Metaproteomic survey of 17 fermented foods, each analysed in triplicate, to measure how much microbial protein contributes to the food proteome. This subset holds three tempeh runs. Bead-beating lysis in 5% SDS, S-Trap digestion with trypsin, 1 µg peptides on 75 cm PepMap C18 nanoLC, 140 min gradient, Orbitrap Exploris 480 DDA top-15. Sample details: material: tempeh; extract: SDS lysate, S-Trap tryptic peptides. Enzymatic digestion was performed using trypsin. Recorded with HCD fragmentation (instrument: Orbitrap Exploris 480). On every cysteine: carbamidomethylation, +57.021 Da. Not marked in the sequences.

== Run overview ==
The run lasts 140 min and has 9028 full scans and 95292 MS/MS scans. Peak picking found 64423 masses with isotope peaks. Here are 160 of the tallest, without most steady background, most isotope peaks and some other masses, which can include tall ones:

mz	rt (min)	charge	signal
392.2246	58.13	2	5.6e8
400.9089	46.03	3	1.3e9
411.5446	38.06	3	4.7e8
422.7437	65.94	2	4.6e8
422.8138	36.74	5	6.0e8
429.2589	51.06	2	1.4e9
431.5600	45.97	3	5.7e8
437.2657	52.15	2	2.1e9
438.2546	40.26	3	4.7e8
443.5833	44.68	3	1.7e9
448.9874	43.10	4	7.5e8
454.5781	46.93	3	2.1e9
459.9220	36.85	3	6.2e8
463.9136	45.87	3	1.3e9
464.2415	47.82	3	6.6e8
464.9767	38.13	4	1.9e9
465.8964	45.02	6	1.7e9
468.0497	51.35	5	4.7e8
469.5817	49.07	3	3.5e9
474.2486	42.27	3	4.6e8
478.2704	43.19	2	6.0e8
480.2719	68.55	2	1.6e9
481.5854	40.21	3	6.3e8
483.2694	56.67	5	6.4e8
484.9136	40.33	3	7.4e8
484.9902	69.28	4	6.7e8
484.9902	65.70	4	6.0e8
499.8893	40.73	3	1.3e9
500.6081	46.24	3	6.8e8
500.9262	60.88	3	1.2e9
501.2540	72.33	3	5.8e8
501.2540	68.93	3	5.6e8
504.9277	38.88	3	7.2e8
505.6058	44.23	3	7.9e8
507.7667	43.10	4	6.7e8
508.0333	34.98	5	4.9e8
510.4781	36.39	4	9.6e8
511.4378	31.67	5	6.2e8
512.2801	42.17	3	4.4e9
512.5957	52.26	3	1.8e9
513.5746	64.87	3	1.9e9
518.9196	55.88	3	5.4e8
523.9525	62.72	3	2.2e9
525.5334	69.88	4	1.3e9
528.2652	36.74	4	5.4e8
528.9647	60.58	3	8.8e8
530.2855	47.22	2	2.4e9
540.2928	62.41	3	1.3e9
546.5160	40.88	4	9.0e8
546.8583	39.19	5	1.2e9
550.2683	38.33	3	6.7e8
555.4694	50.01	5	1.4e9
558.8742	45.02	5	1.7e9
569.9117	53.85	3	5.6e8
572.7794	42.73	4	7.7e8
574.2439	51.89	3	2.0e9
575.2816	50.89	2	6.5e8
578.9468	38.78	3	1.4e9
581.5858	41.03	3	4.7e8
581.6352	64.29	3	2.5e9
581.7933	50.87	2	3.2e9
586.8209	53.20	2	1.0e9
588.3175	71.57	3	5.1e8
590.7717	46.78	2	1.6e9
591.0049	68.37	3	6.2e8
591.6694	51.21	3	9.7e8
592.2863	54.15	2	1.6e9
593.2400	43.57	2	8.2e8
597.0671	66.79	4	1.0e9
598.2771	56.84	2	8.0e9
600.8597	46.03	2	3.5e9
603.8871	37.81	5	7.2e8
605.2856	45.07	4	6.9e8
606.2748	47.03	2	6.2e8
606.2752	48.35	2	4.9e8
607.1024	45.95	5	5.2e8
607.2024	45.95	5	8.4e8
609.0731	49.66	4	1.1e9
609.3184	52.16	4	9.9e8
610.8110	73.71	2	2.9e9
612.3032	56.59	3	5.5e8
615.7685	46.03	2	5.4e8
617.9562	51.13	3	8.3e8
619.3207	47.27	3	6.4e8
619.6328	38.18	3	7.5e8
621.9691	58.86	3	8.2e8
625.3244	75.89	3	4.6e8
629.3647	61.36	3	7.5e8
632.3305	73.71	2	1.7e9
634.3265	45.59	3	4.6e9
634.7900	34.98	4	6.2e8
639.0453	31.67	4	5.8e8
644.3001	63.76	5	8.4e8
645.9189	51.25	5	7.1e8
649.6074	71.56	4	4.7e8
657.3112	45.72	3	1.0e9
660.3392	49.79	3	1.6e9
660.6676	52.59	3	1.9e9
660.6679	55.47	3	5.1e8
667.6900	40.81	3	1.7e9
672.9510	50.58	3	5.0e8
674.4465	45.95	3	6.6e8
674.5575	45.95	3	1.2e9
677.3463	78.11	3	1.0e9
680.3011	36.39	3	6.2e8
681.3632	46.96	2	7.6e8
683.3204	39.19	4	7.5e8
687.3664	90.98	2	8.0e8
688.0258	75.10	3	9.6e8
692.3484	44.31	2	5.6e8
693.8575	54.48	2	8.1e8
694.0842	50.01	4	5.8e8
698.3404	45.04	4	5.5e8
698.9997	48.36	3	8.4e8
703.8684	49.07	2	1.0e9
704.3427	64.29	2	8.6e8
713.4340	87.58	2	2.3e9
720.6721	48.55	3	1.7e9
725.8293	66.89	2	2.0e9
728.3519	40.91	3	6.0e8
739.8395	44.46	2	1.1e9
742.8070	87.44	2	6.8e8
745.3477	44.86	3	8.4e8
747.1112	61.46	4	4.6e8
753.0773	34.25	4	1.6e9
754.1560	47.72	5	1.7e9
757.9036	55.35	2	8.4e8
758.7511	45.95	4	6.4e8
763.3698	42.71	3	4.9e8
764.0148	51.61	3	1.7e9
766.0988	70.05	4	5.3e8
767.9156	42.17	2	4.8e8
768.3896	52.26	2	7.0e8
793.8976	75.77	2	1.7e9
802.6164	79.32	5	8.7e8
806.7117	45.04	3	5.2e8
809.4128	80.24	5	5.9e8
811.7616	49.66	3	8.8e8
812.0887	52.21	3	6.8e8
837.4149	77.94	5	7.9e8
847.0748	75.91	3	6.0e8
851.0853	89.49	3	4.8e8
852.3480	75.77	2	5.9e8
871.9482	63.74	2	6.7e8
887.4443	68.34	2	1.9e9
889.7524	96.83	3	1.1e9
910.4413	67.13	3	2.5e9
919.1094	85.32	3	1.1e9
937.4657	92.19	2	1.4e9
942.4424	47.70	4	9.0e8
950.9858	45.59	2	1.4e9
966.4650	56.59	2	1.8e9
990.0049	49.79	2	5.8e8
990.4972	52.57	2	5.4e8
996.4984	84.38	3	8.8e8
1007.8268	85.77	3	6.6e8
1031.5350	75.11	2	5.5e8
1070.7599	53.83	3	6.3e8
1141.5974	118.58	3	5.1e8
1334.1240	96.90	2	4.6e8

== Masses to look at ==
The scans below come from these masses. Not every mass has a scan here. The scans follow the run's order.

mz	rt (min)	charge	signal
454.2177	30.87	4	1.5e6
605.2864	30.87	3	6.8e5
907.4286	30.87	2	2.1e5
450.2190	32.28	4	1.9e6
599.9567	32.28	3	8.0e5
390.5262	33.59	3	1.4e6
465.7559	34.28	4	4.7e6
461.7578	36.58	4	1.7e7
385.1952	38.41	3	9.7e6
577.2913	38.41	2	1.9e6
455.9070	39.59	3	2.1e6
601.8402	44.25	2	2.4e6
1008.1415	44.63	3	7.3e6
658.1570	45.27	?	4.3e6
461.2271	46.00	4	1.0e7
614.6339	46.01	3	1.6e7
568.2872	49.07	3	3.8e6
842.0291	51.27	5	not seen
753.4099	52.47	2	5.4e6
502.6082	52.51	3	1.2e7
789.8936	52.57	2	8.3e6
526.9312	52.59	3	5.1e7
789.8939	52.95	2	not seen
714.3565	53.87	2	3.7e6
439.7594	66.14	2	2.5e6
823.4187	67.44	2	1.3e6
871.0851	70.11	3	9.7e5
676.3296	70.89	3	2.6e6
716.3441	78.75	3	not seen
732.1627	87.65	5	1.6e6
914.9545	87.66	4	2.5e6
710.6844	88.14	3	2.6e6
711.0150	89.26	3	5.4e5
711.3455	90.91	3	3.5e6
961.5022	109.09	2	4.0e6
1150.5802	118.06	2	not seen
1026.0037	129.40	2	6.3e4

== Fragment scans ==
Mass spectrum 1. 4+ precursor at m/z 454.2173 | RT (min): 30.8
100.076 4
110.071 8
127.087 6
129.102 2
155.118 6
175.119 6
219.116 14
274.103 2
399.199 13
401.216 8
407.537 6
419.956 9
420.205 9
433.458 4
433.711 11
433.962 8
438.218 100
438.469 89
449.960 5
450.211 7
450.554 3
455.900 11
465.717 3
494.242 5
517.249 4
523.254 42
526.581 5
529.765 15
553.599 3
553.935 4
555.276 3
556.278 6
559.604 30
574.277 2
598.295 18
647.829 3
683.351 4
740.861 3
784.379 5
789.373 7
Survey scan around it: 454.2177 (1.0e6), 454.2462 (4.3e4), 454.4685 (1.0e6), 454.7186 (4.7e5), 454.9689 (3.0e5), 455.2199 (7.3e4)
Best hit: M(+15.99)VSDAVHKREDEPER, 0.99
Assignments: imm. H 110.07, y1 175.12, a2 219.12, int(SDA) 274.10, y9³⁺ 399.20, y3 401.22, b8-H2O²⁺ 433.71, parent-CH4SO⁴⁺ 438.22, parent-CH4SO⁴⁺ isotope 438.47, parent-NH3⁴⁺ 449.96, parent-NH3⁴⁺ isotope 450.21, y11³⁺ 455.90, y7²⁺ 465.72, y12³⁺ 494.24, y13³⁺ 523.25, y8²⁺ 529.77, b6-CH4SO 555.28, y14³⁺ 556.28, y9²⁺ 598.30, y10²⁺ 647.83, y11²⁺ 683.35, y12²⁺ 740.86, y13²⁺ 784.38

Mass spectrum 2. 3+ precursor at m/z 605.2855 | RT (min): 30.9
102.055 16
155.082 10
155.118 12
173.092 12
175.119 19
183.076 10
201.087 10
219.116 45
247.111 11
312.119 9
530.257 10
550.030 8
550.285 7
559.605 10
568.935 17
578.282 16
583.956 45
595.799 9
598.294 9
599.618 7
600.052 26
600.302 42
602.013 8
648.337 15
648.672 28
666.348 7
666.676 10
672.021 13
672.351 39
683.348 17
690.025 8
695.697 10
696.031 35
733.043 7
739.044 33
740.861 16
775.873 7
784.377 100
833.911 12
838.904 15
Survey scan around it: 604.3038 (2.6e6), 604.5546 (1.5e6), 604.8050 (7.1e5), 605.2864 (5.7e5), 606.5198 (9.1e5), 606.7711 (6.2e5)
The same neutral mass as scan 1, at another charge and at about the same time. Shared peaks include that scan's y1, y9²⁺, y11²⁺, y12²⁺ and y13²⁺.
Best hit: M(+15.99)VSDAVHKREDEPER, 0.90
Assignments: imm. E 102.06, y1 175.12, a2 219.12, b2 247.11, y4 530.26, parent-CH4SO³⁺ 583.96, y9²⁺ 598.29, parent-NH3³⁺ 599.62, y11²⁺ 683.35, y12²⁺ 740.86, y13²⁺ 784.38, y14²⁺ 833.91

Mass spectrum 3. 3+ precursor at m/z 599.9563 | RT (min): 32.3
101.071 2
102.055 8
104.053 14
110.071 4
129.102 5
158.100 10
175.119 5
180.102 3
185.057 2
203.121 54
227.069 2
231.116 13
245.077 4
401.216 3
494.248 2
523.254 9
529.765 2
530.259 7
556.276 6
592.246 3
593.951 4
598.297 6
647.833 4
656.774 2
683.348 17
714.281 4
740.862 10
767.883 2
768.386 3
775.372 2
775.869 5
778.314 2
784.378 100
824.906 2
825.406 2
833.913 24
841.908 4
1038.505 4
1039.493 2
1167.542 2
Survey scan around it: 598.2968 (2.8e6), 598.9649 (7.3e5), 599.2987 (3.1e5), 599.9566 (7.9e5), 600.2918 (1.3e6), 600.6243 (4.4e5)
Compared with scan 2, the neutral mass is about 15.99 Da lighter. The peaks in common include scan 2's y1, y4, y9²⁺, y11²⁺, y12²⁺, y13²⁺ and y14²⁺. Shifted by that mass: scan 2's b2 to 231.12.
Best hit: MVSDAVHKREDEPER, 0.99
Assignments: imm. E 102.06, imm. M 104.05, imm. H 110.07, y1 175.12, a2 203.12, int(ED-H2O) 227.07, b2 231.12, int(ED) 245.08, y3 401.22, y12³⁺ 494.25, y13³⁺ 523.25, y8²⁺ 529.77, y4 530.26, y14³⁺ 556.28, parent-H2O³⁺ 593.95, y9²⁺ 598.30, y10²⁺ 647.83, y11²⁺ 683.35, y12²⁺ 740.86, y13-H2O²⁺ 775.37, y13-NH3²⁺ 775.87, y13²⁺ 784.38, y14-H2O²⁺ 824.91, y14-NH3²⁺ 825.41, y14²⁺ 833.91

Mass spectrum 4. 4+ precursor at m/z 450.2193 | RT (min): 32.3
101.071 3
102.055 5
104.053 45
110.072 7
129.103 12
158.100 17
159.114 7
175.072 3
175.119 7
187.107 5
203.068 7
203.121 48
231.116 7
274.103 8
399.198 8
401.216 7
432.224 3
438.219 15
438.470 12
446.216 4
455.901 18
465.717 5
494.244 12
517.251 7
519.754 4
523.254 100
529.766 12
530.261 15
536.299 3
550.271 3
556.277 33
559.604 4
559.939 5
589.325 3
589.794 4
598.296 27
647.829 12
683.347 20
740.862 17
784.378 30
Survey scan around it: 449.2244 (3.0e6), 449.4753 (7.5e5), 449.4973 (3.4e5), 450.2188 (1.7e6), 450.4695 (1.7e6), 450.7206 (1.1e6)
The same neutral mass as scan 3, at another charge and at about the same time. Recurring here: that scan's y9²⁺, y10²⁺, y11²⁺, y12²⁺, y12³⁺, y13²⁺, y13³⁺ and y14³⁺.
Best hit: MVSDAVHKREDEPER, 0.99
Assignments: imm. E 102.06, imm. M 104.05, imm. H 110.07, int(VS-CO) 159.11, int(SD-CO) 175.07, y1 175.12, int(VS) 187.11, int(SD) 203.07, a2 203.12, b2 231.12, int(SDA) 274.10, y9³⁺ 399.20, y3 401.22, y10³⁺ 432.22, y11³⁺ 455.90, y7²⁺ 465.72, y12³⁺ 494.24, y13³⁺ 523.25, y8²⁺ 529.77, y4 530.26, y14³⁺ 556.28, y9²⁺ 598.30, y10²⁺ 647.83, y11²⁺ 683.35, y12²⁺ 740.86, y13²⁺ 784.38

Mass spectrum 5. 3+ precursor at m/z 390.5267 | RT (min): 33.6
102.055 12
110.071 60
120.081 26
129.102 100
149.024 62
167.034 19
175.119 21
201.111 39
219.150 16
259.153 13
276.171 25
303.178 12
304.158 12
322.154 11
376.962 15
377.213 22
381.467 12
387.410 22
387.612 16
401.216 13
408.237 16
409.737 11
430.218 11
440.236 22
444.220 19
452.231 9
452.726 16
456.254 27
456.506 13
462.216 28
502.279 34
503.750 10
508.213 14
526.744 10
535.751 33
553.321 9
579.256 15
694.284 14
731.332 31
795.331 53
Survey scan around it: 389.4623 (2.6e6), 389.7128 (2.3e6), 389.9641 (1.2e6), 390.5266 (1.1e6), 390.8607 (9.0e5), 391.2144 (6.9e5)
Best hit: VFKTDAGEM(+15.99)R, 0.99
Assignments: imm. E 102.06, imm. F 120.08, y1 175.12, a2 219.15, y2 322.15, y8-CH4SO²⁺ 430.22, y4-CH4SO 444.22, y8²⁺ 462.22, y9-CH4SO²⁺ 503.75, y9-H2O²⁺ 526.74, y9²⁺ 535.75, y5 579.26, y6 694.28, y7-CH4SO 731.33, y7 795.33

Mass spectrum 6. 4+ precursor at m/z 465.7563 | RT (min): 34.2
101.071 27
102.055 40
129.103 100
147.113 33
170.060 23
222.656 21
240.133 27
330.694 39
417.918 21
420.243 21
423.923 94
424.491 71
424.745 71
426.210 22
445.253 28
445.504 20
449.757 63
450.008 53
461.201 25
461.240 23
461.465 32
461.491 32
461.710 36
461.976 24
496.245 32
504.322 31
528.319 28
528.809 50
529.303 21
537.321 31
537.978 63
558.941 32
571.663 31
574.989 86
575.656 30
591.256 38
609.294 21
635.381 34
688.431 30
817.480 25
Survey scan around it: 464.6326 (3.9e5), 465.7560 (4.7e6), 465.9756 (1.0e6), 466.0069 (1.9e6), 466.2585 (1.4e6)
Best hit: M(+15.99)TARDPVQKELATQKK, 0.99
Assignments: imm. Q 101.07, imm. E 102.06, y1-H2O 129.10, y1 147.11, y11³⁺ 423.92, parent-CH4SO⁴⁺ 449.76, parent-CH4SO⁴⁺ isotope 450.01, y9-H2O²⁺ 528.32, y9-NH3²⁺ 528.81, y9²⁺ 537.32, y14³⁺ 537.98, y15³⁺ 571.66, b5 591.26, y11²⁺ 635.38, y6 688.43, y7 817.48

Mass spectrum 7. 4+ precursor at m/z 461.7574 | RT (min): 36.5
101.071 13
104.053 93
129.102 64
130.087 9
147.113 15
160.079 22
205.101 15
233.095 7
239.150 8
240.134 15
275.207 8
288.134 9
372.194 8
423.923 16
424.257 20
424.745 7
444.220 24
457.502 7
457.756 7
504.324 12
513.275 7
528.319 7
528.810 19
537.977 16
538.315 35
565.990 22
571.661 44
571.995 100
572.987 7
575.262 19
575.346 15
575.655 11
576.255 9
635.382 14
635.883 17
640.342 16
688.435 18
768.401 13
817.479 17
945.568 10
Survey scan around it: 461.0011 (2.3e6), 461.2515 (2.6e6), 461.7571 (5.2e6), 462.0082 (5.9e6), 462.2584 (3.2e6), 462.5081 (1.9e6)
Against scan 6, the neutral mass is about 16.00 Da lighter. Shared peaks include scan 6's y1, y6, y7, y11²⁺, y11³⁺, y14³⁺ and y15³⁺. Moved by the same mass: scan 6's b5 to 575.26.
Best hit: MTARDPVQKELATQKK, 0.99
Assignments: imm. Q 101.07, imm. M 104.05, y1-H2O 129.10, y1-NH3 130.09, y1 147.11, a2 205.10, b2 233.10, y2 275.21, b5²⁺ 288.13, y11³⁺ 423.92, y11³⁺ isotope 424.26, int(TARD) 444.22, parent-NH3⁴⁺ 457.50, parent-NH3⁴⁺ isotope 457.76, y9-H2O²⁺ 528.32, y9-NH3²⁺ 528.81, y14³⁺ 537.98, y15³⁺ 571.66, b5 575.26, y5 575.35, y11²⁺ 635.38, y11²⁺ isotope 635.88, y6 688.44, y7 817.48, y8 945.57

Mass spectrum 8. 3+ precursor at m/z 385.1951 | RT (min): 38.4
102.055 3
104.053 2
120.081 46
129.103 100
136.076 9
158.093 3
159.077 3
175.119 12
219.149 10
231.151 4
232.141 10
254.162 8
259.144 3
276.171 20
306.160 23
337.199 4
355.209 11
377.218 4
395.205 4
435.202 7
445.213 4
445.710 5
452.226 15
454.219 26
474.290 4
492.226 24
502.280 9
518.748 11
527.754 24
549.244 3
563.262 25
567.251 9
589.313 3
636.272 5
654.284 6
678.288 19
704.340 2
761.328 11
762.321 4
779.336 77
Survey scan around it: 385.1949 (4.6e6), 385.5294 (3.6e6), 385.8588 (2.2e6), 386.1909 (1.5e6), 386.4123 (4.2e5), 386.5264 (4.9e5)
Against scan 5, the neutral mass is about 15.99 Da lighter. Recurring here: scan 5's y1. Moved by the same mass, divided by the ion's charge: that scan's y2 to 306.16, y5 to 563.26, y6 to 678.29, y7 to 779.34, y8²⁺ to 454.22.
Best hit: VFKTDAGEMR, 0.99
Assignments: imm. E 102.06, imm. M 104.05, imm. F 120.08, y1-NH3 158.09, y1 175.12, a2 219.15, int(FK) 276.17, y2 306.16, int(FKT) 377.22, y3 435.20, y8-H2O²⁺ 445.21, y8-NH3²⁺ 445.71, y8²⁺ 454.22, y4 492.23, y9-H2O²⁺ 518.75, y9²⁺ 527.75, y5 563.26, y6 678.29, y7-H2O 761.33, y7 779.34

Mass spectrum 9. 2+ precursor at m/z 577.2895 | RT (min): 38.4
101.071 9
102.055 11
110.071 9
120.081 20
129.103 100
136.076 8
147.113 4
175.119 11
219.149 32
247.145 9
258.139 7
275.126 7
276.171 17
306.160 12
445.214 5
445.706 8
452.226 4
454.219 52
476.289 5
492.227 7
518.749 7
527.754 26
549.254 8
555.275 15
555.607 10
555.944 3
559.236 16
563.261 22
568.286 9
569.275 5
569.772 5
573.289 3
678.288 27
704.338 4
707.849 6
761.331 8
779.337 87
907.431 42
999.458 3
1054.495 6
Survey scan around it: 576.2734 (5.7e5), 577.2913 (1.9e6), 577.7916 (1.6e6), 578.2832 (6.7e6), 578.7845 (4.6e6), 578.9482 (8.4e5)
Same neutral mass as scan 8, at another charge and at about the same time. Recurring here: scan 8's y1, y2, y4, y5, y6, y7, y8²⁺ and y9²⁺.
Best hit: VFKTDAGEMR, 0.99
Assignments: imm. E 102.06, imm. F 120.08, y1 175.12, a2 219.15, b2 247.15, int(FK) 276.17, y2 306.16, y8-H2O²⁺ 445.21, y8-NH3²⁺ 445.71, y8²⁺ 454.22, b4 476.29, y4 492.23, y9-H2O²⁺ 518.75, y9²⁺ 527.75, y5 563.26, parent-H2O²⁺ 568.29, y6 678.29, y7-H2O 761.33, y7 779.34, y8 907.43, y9 1054.50

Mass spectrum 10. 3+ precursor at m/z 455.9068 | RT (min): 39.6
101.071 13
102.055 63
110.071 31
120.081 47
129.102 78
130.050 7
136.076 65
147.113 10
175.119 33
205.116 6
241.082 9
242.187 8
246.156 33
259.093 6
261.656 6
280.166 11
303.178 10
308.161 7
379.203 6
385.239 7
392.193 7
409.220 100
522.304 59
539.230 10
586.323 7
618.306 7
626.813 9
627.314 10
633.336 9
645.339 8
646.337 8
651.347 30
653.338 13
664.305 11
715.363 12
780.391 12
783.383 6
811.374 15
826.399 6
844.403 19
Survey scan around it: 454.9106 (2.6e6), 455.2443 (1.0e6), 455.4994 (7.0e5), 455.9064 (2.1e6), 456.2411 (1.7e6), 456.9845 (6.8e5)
Best hit: KQSELEEIYAR, 0.99
Assignments: imm. Q 101.07, imm. E 102.06, b2-H2O²⁺ 120.08, imm. Y 136.08, y1 175.12, y3²⁺ 205.12, int(EE-H2O) 241.08, y2 246.16, int(EE) 259.09, y4²⁺ 261.66, y3-NH3 392.19, y3 409.22, y4 522.30, b5 586.32, y5-H2O 633.34, y5 651.35, b6 715.36, y6 780.39, b7-H2O 826.40, b7 844.40

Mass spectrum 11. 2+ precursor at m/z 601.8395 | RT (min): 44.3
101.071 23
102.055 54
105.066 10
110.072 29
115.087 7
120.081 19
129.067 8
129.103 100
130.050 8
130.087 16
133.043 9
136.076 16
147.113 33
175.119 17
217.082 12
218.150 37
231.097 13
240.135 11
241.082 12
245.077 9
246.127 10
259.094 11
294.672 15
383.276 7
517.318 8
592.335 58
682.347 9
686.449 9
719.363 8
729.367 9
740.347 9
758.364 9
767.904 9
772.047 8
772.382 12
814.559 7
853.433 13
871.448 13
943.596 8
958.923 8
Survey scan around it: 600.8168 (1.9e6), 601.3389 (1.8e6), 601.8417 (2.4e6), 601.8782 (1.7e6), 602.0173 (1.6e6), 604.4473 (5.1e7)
Best hit: EEEKEILIAK via the M+1 peak, 0.99
Assignments: a1 102.06, y1-H2O 129.10, y1-NH3 130.09, y1 147.11, y2 218.15, a2 231.10, b2-H2O 241.08, b2 259.09, parent-H2O²⁺ 592.34, y6 686.45, b6-H2O 740.35, b6 758.36, y7 814.56, b7-H2O 853.43, b7 871.45, y8 943.60

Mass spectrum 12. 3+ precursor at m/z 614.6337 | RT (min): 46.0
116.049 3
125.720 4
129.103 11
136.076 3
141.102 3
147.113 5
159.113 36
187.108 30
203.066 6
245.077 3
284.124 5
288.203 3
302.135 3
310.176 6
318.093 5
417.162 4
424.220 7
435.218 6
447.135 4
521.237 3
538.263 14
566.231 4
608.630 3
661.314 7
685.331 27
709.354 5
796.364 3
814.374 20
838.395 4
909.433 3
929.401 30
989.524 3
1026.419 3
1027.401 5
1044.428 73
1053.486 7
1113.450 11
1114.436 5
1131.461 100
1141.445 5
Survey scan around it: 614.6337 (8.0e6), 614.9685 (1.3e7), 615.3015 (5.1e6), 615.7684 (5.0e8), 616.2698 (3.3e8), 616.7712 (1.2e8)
Best hit: RFMPEKGSAEYEELR, 0.90
Assignments: imm. Y 136.08, y2 288.20, b3 435.22, parent-H2O³⁺ 608.63, b5 661.31, y5 709.35, y6 838.40, y7 909.43, y9 1053.49

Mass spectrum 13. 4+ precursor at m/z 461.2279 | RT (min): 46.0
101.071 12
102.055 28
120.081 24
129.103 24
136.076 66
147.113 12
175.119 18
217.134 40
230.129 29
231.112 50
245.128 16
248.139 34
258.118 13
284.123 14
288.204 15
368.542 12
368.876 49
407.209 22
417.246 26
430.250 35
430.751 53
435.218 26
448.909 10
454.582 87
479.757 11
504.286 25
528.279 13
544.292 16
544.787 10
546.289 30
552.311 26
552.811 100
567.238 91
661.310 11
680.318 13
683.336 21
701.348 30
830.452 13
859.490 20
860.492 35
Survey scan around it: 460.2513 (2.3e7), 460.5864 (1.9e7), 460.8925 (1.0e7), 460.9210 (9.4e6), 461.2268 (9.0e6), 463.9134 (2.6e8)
The same neutral mass as scan 12, at another charge and at about the same time. Shared peaks include scan 12's b3, b5 and y2.
Best hit: RFMPEKGSAEYEELR, 0.90
Assignments: imm. E 102.06, imm. F 120.08, imm. Y 136.08, y1 175.12, y2 288.20, y3 417.25, b3 435.22, y4-H2O 528.28, y4 546.29, b5 661.31

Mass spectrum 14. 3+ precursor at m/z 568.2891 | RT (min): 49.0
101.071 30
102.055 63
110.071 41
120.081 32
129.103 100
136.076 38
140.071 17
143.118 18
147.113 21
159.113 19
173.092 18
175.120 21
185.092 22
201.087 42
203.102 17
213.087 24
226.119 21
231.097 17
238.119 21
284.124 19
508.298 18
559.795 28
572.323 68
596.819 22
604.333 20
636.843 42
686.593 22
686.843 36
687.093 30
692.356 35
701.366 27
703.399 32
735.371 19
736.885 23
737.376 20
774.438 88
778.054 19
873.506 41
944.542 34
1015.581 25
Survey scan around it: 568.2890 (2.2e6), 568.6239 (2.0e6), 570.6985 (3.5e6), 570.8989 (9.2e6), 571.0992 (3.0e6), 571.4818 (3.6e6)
Best hit: ETAEEGAAAVAVEEAKK, 0.99
Assignments: a1 102.06, y1-H2O 129.10, y1 147.11, int(TA) 173.09, int(AE) 201.09, a2 203.10, b2-H2O 213.09, b2 231.10, b3-H2O 284.12, y10²⁺ 508.30, y12²⁺ 572.32, y5 604.33, y13²⁺ 636.84, y14-H2O²⁺ 692.36, y14²⁺ 701.37, y6 703.40, y15²⁺ 736.89, y7 774.44, y8 873.51, y9 944.54, y10 1015.58

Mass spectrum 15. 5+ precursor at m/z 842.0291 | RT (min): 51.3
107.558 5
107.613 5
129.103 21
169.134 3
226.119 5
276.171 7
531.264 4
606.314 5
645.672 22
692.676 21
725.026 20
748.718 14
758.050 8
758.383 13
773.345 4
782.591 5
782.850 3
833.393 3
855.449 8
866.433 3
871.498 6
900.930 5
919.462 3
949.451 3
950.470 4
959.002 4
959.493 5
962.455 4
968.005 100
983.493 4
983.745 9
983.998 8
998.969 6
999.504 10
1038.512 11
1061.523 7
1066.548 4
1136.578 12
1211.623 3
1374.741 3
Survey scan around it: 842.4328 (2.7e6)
Best hit: KFPPQQQQTQPGKEHAMNPVPQFTSPDYKPSNKLQGK, 0.90
Assignments: y1-H2O 129.10, int(PQ) 226.12, b2 276.17, b10²⁺ 606.31, y17³⁺ 645.67, b18³⁺ 692.68, b19³⁺ 725.03, b20³⁺ 758.05, b20³⁺ isotope 758.38, y15²⁺ 855.45, y8 871.50, y17-H2O²⁺ 959.00, y17-NH3²⁺ 959.49, y17²⁺ 968.01, b18²⁺ 1038.51, b20²⁺ 1136.58, b10 1211.62, y12 1374.74

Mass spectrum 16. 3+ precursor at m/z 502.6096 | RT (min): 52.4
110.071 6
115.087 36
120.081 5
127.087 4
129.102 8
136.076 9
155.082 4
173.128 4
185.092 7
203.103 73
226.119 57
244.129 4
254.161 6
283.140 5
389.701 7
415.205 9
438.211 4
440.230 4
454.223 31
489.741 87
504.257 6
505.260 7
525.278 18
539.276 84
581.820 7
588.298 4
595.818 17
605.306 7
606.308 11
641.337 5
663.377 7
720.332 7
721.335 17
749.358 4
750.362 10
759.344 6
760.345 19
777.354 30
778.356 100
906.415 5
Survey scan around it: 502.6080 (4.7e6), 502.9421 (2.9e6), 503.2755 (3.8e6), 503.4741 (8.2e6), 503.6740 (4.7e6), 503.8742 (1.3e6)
Best hit: RAVDAQHEAVILPS, 0.99
Assignments: imm. H 110.07, y2-H2O 185.09, y2 203.10, b7²⁺ 389.70, b8²⁺ 454.22, b9²⁺ 489.74, b10²⁺ 539.28, b11²⁺ 595.82, b6 641.34

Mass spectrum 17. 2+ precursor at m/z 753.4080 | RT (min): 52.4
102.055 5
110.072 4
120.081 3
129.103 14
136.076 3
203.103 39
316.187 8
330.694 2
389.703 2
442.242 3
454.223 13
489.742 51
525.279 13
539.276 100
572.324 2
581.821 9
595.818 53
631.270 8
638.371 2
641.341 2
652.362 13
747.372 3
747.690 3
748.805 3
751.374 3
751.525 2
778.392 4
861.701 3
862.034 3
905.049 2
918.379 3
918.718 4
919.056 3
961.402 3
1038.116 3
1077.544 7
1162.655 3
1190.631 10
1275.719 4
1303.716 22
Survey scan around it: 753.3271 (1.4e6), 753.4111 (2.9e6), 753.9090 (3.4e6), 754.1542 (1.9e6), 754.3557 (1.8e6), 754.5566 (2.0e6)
Same neutral mass as scan 16, at another charge and at about the same time. Recurring here: that scan's b6, b7²⁺, b8²⁺, b9²⁺, b10²⁺, b11²⁺ and y2.
Best hit: RAVDAQHEAVILPS, 0.99
Assignments: imm. E 102.06, imm. H 110.07, y2 203.10, y3 316.19, b7²⁺ 389.70, b4 442.24, b8²⁺ 454.22, b9²⁺ 489.74, b10²⁺ 539.28, b11²⁺ 595.82, b6 641.34, b12²⁺ 652.36, b7 778.39, b10 1077.54, b11 1190.63, a12 1275.72, b12 1303.72

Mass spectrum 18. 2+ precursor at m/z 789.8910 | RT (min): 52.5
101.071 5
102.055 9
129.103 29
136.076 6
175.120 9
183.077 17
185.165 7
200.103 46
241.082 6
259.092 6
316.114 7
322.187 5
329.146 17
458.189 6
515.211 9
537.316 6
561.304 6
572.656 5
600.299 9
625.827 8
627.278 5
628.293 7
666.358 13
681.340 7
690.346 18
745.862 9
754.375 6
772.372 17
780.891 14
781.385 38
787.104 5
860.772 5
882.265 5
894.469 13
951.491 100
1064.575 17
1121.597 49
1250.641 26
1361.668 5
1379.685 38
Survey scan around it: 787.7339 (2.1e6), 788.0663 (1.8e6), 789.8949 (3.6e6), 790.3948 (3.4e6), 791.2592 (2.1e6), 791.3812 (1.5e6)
Best hit: AQEEGIGIDESKFR, 0.99
Assignments: imm. Q 101.07, imm. E 102.06, y1 175.12, b2-NH3 183.08, b2 200.10, int(EE-H2O) 241.08, int(EE) 259.09, int(EEG) 316.11, y2 322.19, b3 329.15, b4 458.19, b5 515.21, y4 537.32, y10²⁺ 561.30, a6 600.30, y11²⁺ 625.83, b6 628.29, y5 666.36, y12-H2O²⁺ 681.34, y12²⁺ 690.35, y13-NH3²⁺ 745.86, y13²⁺ 754.38, parent-H2O²⁺ 780.89, y6 781.39, y7 894.47, y8 951.49, y9 1064.58, y10 1121.60, y11 1250.64, y12-H2O 1361.67, y12 1379.69

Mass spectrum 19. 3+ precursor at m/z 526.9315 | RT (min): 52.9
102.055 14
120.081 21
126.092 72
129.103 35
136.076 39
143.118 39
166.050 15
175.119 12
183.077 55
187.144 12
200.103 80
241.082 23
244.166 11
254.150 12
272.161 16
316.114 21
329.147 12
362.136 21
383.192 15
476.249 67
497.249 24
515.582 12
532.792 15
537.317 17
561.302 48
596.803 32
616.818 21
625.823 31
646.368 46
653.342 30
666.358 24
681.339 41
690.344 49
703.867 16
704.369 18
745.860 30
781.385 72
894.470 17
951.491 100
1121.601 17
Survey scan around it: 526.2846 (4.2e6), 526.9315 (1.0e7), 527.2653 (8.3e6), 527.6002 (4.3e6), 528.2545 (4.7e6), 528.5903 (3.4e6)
The same neutral mass as scan 18, at another charge and at about the same time. Shared peaks include scan 18's y5, y6, y7, y8, y10, y10²⁺, y11²⁺ and y12²⁺.
Best hit: AQEEGIGIDESKFR, 0.99
Assignments: imm. E 102.06, imm. F 120.08, y1 175.12, b2-NH3 183.08, b2 200.10, int(EEG) 316.11, b3 329.15, y8²⁺ 476.25, y9²⁺ 532.79, y4 537.32, y10²⁺ 561.30, y11-H2O²⁺ 616.82, y11²⁺ 625.82, y5 666.36, y12-H2O²⁺ 681.34, y12²⁺ 690.34, y13-NH3²⁺ 745.86, y6 781.39, y7 894.47, y8 951.49, y10 1121.60

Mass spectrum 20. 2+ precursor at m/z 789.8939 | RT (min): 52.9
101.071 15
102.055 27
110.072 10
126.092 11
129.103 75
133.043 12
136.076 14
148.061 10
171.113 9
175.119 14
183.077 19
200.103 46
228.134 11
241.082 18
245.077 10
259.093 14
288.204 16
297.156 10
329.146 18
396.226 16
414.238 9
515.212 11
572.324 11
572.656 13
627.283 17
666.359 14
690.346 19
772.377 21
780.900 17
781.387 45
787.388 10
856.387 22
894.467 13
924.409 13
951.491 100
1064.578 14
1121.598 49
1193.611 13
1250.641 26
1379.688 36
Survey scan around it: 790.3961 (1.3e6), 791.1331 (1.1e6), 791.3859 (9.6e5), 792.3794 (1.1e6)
Same neutral mass as scan 19, in a different charge state and at about the same time. Shared peaks include scan 19's b3, y1, y5, y6, y7, y8, y10 and y12²⁺.
Best hit: AQEEGIGIDESKFR, 0.99
Assignments: imm. Q 101.07, imm. E 102.06, int(GI) 171.11, y1 175.12, b2-NH3 183.08, b2 200.10, int(GIG) 228.13, int(EE-H2O) 241.08, int(DE) 245.08, int(EE) 259.09, b3 329.15, b5 515.21, y5 666.36, y12²⁺ 690.35, y6 781.39, y7 894.47, y8 951.49, y9 1064.58, y10 1121.60, y11 1250.64, y12 1379.69

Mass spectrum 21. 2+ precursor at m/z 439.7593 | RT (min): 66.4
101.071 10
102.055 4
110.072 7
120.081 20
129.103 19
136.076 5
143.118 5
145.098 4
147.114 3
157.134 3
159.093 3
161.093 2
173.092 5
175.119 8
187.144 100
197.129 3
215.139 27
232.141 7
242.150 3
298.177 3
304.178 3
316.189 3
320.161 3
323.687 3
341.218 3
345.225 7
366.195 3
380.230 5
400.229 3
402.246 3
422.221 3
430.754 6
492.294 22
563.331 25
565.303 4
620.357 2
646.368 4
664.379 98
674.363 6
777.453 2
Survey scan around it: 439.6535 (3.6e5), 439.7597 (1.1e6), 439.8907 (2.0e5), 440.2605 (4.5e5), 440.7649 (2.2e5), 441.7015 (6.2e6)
Best hit: TLTAFLGR, 0.99
Assignments: imm. F 120.08, int(TA-CO) 145.10, int(TA) 173.09, y1 175.12, a2 187.14, b2-H2O 197.13, b2 215.14, y2 232.14, b3-H2O 298.18, b3 316.19, int(TAF) 320.16, y6-H2O²⁺ 323.69, y3 345.23, y7-H2O²⁺ 380.23, parent-H2O²⁺ 430.75, y4 492.29, y5 563.33, y6-H2O 646.37, y6 664.38

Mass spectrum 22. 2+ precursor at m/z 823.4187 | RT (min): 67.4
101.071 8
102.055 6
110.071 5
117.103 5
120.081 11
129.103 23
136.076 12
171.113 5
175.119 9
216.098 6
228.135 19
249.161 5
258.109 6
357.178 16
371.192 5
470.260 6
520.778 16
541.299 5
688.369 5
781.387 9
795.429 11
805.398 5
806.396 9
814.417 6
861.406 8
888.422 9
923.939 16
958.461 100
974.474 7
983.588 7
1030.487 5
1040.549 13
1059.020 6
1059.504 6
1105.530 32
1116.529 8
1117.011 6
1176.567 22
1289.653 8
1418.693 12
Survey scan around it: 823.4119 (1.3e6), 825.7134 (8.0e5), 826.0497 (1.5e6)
Best hit: VQELAFPGSAQDVER, 0.99
Assignments: imm. Q 101.07, imm. E 102.06, imm. F 120.08, y1 175.12, int(GSA) 216.10, b2 228.14, int(QE) 258.11, b3 357.18, int(QEL) 371.19, b4 470.26, b5 541.30, b6 688.37, y8 861.41, y9 958.46, y10 1105.53, y11 1176.57, y12 1289.65, y13 1418.69

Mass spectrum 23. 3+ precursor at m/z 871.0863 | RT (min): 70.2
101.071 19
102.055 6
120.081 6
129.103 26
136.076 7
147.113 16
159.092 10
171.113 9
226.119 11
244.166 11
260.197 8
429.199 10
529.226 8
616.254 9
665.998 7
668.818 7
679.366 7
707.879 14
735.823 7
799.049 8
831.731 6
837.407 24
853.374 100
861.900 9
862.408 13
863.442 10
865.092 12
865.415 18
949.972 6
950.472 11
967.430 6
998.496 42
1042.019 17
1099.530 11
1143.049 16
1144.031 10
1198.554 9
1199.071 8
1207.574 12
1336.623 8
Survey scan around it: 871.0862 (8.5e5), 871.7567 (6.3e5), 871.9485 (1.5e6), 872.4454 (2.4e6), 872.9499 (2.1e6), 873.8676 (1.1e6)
Best hit: TPQSDSPPEEEGPQDTKGVWWIK, 0.90
Assignments: imm. Q 101.07, imm. E 102.06, y1-H2O 129.10, y1 147.11, imm. W 159.09, a2 171.11, y2 260.20, b5 529.23, b6 616.25, y11²⁺ 679.37, y12²⁺ 707.88, parent-H2O³⁺ 865.09, parent-NH3³⁺ 865.42, y16²⁺ 949.97, y16²⁺ isotope 950.47, y17²⁺ 998.50, y18²⁺ 1042.02, y19²⁺ 1099.53, y20²⁺ 1143.05, y21-NH3²⁺ 1198.55

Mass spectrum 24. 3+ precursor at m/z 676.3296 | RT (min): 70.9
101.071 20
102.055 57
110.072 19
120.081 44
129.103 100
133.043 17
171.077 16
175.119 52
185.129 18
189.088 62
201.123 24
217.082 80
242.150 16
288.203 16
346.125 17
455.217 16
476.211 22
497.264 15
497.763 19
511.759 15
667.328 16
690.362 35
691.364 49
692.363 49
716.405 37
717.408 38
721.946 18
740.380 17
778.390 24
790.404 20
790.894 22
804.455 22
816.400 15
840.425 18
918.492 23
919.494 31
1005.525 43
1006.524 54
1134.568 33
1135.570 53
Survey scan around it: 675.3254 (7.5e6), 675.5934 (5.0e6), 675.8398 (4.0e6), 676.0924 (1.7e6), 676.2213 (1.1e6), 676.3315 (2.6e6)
Best hit: no confident match

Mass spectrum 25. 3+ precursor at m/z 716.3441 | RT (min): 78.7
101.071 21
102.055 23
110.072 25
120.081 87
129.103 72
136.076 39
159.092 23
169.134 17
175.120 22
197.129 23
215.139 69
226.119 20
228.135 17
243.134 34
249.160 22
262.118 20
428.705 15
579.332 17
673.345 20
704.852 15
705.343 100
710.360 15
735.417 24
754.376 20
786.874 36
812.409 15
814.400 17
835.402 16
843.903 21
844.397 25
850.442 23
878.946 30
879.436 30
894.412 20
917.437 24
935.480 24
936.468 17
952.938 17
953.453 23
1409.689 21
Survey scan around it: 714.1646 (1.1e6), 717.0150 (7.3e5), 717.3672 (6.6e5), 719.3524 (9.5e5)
Best hit: ELAFNYPSEM(+15.99)VN(+0.98)GVFERK, 0.95
Assignments: a1 102.06, imm. F 120.08, y1-H2O 129.10, imm. Y 136.08, a2 215.14, b2 243.13, int(FN) 262.12, y4 579.33, y12-CH4SO²⁺ 673.35, y12²⁺ 705.34, y6 735.42, y13²⁺ 786.87, b7 835.40, y14²⁺ 843.90, y7 850.44, y15²⁺ 917.44, y16²⁺ 952.94, y12 1409.69

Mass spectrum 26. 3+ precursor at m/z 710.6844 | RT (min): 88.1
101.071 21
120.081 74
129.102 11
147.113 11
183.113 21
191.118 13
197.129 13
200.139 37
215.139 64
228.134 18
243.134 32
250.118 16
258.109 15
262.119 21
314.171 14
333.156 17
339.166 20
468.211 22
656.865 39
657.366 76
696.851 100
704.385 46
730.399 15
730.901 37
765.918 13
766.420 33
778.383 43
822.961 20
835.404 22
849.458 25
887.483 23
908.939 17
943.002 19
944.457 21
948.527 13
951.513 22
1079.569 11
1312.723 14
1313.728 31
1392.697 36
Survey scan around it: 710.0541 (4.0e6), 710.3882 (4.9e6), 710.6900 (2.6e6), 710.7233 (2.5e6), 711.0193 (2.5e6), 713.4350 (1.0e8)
Compared with scan 25, the neutral mass is about 16.98 Da lighter. The peaks in common include scan 25's b2 and b7. Moved by the same mass, divided by the ion's charge: that scan's y12 to 1392.70, y12²⁺ to 696.85, y13²⁺ to 778.38, y15²⁺ to 908.94, y16²⁺ to 944.46.
Best hit: ELAFNYPSEMVNGVFERK, 0.99
Assignments: imm. F 120.08, y1-H2O 129.10, y1 147.11, a2 215.14, b2 243.13, int(FN) 262.12, b3 314.17, int(AFN) 333.16, y12²⁺ 696.85, y13²⁺ 778.38, b7 835.40, y7 849.46, y15²⁺ 908.94, y16²⁺ 944.46, y8 948.53, y9 1079.57, y12 1392.70

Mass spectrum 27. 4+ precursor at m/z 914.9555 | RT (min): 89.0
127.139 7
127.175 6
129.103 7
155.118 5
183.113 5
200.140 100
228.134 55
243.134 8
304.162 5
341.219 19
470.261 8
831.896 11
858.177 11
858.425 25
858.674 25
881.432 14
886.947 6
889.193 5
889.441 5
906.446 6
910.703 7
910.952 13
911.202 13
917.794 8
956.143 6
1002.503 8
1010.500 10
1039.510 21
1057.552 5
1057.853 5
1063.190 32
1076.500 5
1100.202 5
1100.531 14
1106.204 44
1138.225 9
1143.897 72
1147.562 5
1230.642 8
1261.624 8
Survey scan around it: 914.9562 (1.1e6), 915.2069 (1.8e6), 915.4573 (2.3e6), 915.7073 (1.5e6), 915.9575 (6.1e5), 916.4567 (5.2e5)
Best hit: NILEASYDTKFEEINKVLFGREEGQQQGEER, 0.90
Assignments: a2 200.14, b2 228.13, int(LE) 243.13, y2 304.16, b3 341.22, b4 470.26, y14²⁺ 831.90, y29⁴⁺ 858.18, y29⁴⁺ isotope 858.43, y29⁴⁺ 2nd isotope 858.67, y15²⁺ 881.43, parent-NH3⁴⁺ 910.70, parent-NH3⁴⁺ isotope 910.95, parent-NH3⁴⁺ 2nd isotope 911.20, y23³⁺ 917.79, y24³⁺ 956.14, y17²⁺ 1002.50, y25³⁺ 1010.50, y26³⁺ 1039.51, y27³⁺ 1063.19, y28³⁺ 1106.20, y29³⁺ 1143.90, y21²⁺ 1261.62

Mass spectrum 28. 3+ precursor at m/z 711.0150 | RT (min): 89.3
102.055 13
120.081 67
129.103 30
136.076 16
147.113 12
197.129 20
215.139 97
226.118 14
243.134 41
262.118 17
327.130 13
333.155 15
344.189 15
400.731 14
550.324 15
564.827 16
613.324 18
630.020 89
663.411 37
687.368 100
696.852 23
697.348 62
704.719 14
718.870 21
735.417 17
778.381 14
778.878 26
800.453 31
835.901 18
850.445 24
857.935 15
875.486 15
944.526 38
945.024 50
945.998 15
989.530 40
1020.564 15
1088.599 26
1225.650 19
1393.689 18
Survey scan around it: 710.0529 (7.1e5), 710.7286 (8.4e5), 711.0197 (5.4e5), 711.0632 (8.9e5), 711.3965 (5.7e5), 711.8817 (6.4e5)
Relative to scan 26, this peptide measures about 0.99 Da heavier. Recurring here: scan 26's b2 and y1. Shifted by that mass, divided by the ion's charge: scan 26's y7 to 850.45, y12 to 1393.69, y12²⁺ to 697.35, y13²⁺ to 778.88.
Best hit: ELAFNYPSEMVN(+0.98)GVFERK, 0.90
Assignments: a1 102.06, imm. F 120.08, y1-H2O 129.10, imm. Y 136.08, y1 147.11, a2 215.14, b2 243.13, int(AFN) 333.16, y12²⁺ 697.35, y6 735.42, y13²⁺ 778.88, y14²⁺ 835.90, y7 850.45, y12 1393.69

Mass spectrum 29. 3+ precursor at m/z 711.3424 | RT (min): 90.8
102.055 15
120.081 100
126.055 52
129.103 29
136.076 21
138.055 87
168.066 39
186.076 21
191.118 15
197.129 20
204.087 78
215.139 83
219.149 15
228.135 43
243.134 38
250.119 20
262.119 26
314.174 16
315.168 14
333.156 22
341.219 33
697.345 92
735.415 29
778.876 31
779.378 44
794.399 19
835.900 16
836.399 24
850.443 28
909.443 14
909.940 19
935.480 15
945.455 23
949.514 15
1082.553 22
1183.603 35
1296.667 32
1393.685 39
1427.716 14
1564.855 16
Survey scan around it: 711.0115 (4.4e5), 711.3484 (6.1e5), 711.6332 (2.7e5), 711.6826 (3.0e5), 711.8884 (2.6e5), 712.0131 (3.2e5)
Best hit: ELAFNYPSEMVN(+0.98)GVFERK via the M+1 peak, 0.75 / ELAFN(+0.98)YPSEMVN(+0.98)GVFERK, 0.10
The 1 Da shift has two readings: isotope or deamidation.
Assignments, taking the likeliest candidate: a1 102.06, imm. F 120.08, y1-H2O 129.10, imm. Y 136.08, a2 215.14, b2 243.13, int(FN) 262.12, b3 314.17, int(AFN) 333.16, y12²⁺ 697.35, y6 735.42, y13²⁺ 778.88, y13²⁺ isotope 779.38, y14²⁺ 835.90, y14²⁺ isotope 836.40, y7 850.44, y15²⁺ 909.44, y15²⁺ isotope 909.94, y8 949.51, y12 1393.69

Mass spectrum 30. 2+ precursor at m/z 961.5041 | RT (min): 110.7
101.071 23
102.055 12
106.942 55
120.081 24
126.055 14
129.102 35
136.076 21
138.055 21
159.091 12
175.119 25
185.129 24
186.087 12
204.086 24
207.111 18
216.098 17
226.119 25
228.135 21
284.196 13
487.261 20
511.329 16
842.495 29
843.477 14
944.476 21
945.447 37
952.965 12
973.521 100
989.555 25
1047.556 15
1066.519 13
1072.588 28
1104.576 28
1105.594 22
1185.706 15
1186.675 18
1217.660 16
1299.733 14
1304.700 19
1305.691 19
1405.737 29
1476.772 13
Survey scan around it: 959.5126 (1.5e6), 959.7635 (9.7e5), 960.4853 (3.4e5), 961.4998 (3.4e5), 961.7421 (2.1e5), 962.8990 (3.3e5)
Best hit: GSVTTATSLDFPALSWLR, 0.90
Assignments: imm. F 120.08, imm. W 159.09, y1 175.12, b3-H2O 226.12, y7 842.50, y8 989.56, y9 1104.58, y10 1217.66, y11 1304.70, y12 1405.74, y13 1476.77

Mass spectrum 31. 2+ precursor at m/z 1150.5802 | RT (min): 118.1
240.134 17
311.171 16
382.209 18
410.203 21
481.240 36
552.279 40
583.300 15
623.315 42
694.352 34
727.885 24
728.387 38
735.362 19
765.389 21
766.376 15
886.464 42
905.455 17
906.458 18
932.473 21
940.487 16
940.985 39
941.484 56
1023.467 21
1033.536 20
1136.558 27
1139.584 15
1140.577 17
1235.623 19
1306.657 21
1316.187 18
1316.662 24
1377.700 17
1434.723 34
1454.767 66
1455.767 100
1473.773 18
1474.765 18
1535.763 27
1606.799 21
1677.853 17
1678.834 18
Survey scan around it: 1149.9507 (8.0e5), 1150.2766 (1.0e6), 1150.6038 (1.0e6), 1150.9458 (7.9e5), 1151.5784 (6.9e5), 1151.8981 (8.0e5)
Best hit: (+42.01)-AQPAAAAAATGAAVIEQVQCFGR, 0.99
Assignments: int(PAA) 240.13, a3 311.17, a4 382.21, b4 410.20, b5 481.24, b6 552.28, b7 623.32, b8 694.35, b9 765.39, b11-H2O 905.46, b11-H2O isotope 906.46, y8 1023.47, y9 1136.56, y10 1235.62, y11 1306.66, y12 1377.70, y13 1434.72, y14 1535.76, y15 1606.80, y16 1677.85

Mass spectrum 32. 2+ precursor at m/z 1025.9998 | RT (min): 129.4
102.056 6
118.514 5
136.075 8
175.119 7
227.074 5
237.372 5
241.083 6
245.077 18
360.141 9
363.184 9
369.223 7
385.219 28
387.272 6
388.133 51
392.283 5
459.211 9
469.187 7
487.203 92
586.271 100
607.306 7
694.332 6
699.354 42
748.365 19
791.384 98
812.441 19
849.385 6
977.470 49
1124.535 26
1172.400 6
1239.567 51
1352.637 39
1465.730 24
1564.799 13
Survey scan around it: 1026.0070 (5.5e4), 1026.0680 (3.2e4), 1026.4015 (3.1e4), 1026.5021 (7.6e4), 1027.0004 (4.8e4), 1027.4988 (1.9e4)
Best hit: (+42.01)-TDEVVLLDFWPSPFGMR, 0.99
Assignments: imm. E 102.06, y1 175.12, b2-H2O 241.08, int(DE) 245.08, a3 360.14, y3 363.18, b3 388.13, a4 459.21, b4-H2O 469.19, b4 487.20, b5 586.27, y5 607.31, y6 694.33, b6 699.35, y7 791.38, b7 812.44, y8 977.47, y9 1124.54, y10 1239.57, y11 1352.64, y12 1465.73, y13 1564.80

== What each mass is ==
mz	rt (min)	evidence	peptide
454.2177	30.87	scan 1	M(+15.99)VSDAVHKREDEPER
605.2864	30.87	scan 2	M(+15.99)VSDAVHKREDEPER
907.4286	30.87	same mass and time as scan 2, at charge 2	M(+15.99)VSDAVHKREDEPER
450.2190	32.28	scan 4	MVSDAVHKREDEPER
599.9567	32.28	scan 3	MVSDAVHKREDEPER
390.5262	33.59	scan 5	VFKTDAGEM(+15.99)R
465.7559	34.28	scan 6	M(+15.99)TARDPVQKELATQKK
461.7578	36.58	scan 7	MTARDPVQKELATQKK
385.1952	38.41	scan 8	VFKTDAGEMR
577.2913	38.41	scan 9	VFKTDAGEMR
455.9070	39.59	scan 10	KQSELEEIYAR
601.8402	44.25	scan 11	EEEKEILIAK via the M+1 peak
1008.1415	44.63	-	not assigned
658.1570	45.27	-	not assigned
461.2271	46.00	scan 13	RFMPEKGSAEYEELR
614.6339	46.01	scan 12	RFMPEKGSAEYEELR
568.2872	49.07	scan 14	ETAEEGAAAVAVEEAKK
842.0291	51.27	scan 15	KFPPQQQQTQPGKEHAMNPVPQFTSPDYKPSNKLQGK
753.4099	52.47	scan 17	RAVDAQHEAVILPS
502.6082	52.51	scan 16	RAVDAQHEAVILPS
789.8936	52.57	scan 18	AQEEGIGIDESKFR
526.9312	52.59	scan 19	AQEEGIGIDESKFR
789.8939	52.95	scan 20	AQEEGIGIDESKFR
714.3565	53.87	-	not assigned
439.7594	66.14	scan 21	TLTAFLGR
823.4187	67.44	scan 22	VQELAFPGSAQDVER
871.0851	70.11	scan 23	TPQSDSPPEEEGPQDTKGVWWIK
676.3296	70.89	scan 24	not assigned
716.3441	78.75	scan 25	ELAFNYPSEM(+15.99)VN(+0.98)GVFERK
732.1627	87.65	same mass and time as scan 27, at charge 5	NILEASYDTKFEEINKVLFGREEGQQQGEER
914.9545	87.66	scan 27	NILEASYDTKFEEINKVLFGREEGQQQGEER
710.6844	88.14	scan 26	ELAFNYPSEMVNGVFERK
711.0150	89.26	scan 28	ELAFNYPSEMVN(+0.98)GVFERK
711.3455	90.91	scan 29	ELAFNYPSEMVN(+0.98)GVFERK via the M+1 peak (uncertain)
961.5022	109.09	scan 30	GSVTTATSLDFPALSWLR
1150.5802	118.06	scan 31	(+42.01)-AQPAAAAAATGAAVIEQVQCFGR
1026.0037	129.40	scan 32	(+42.01)-TDEVVLLDFWPSPFGMR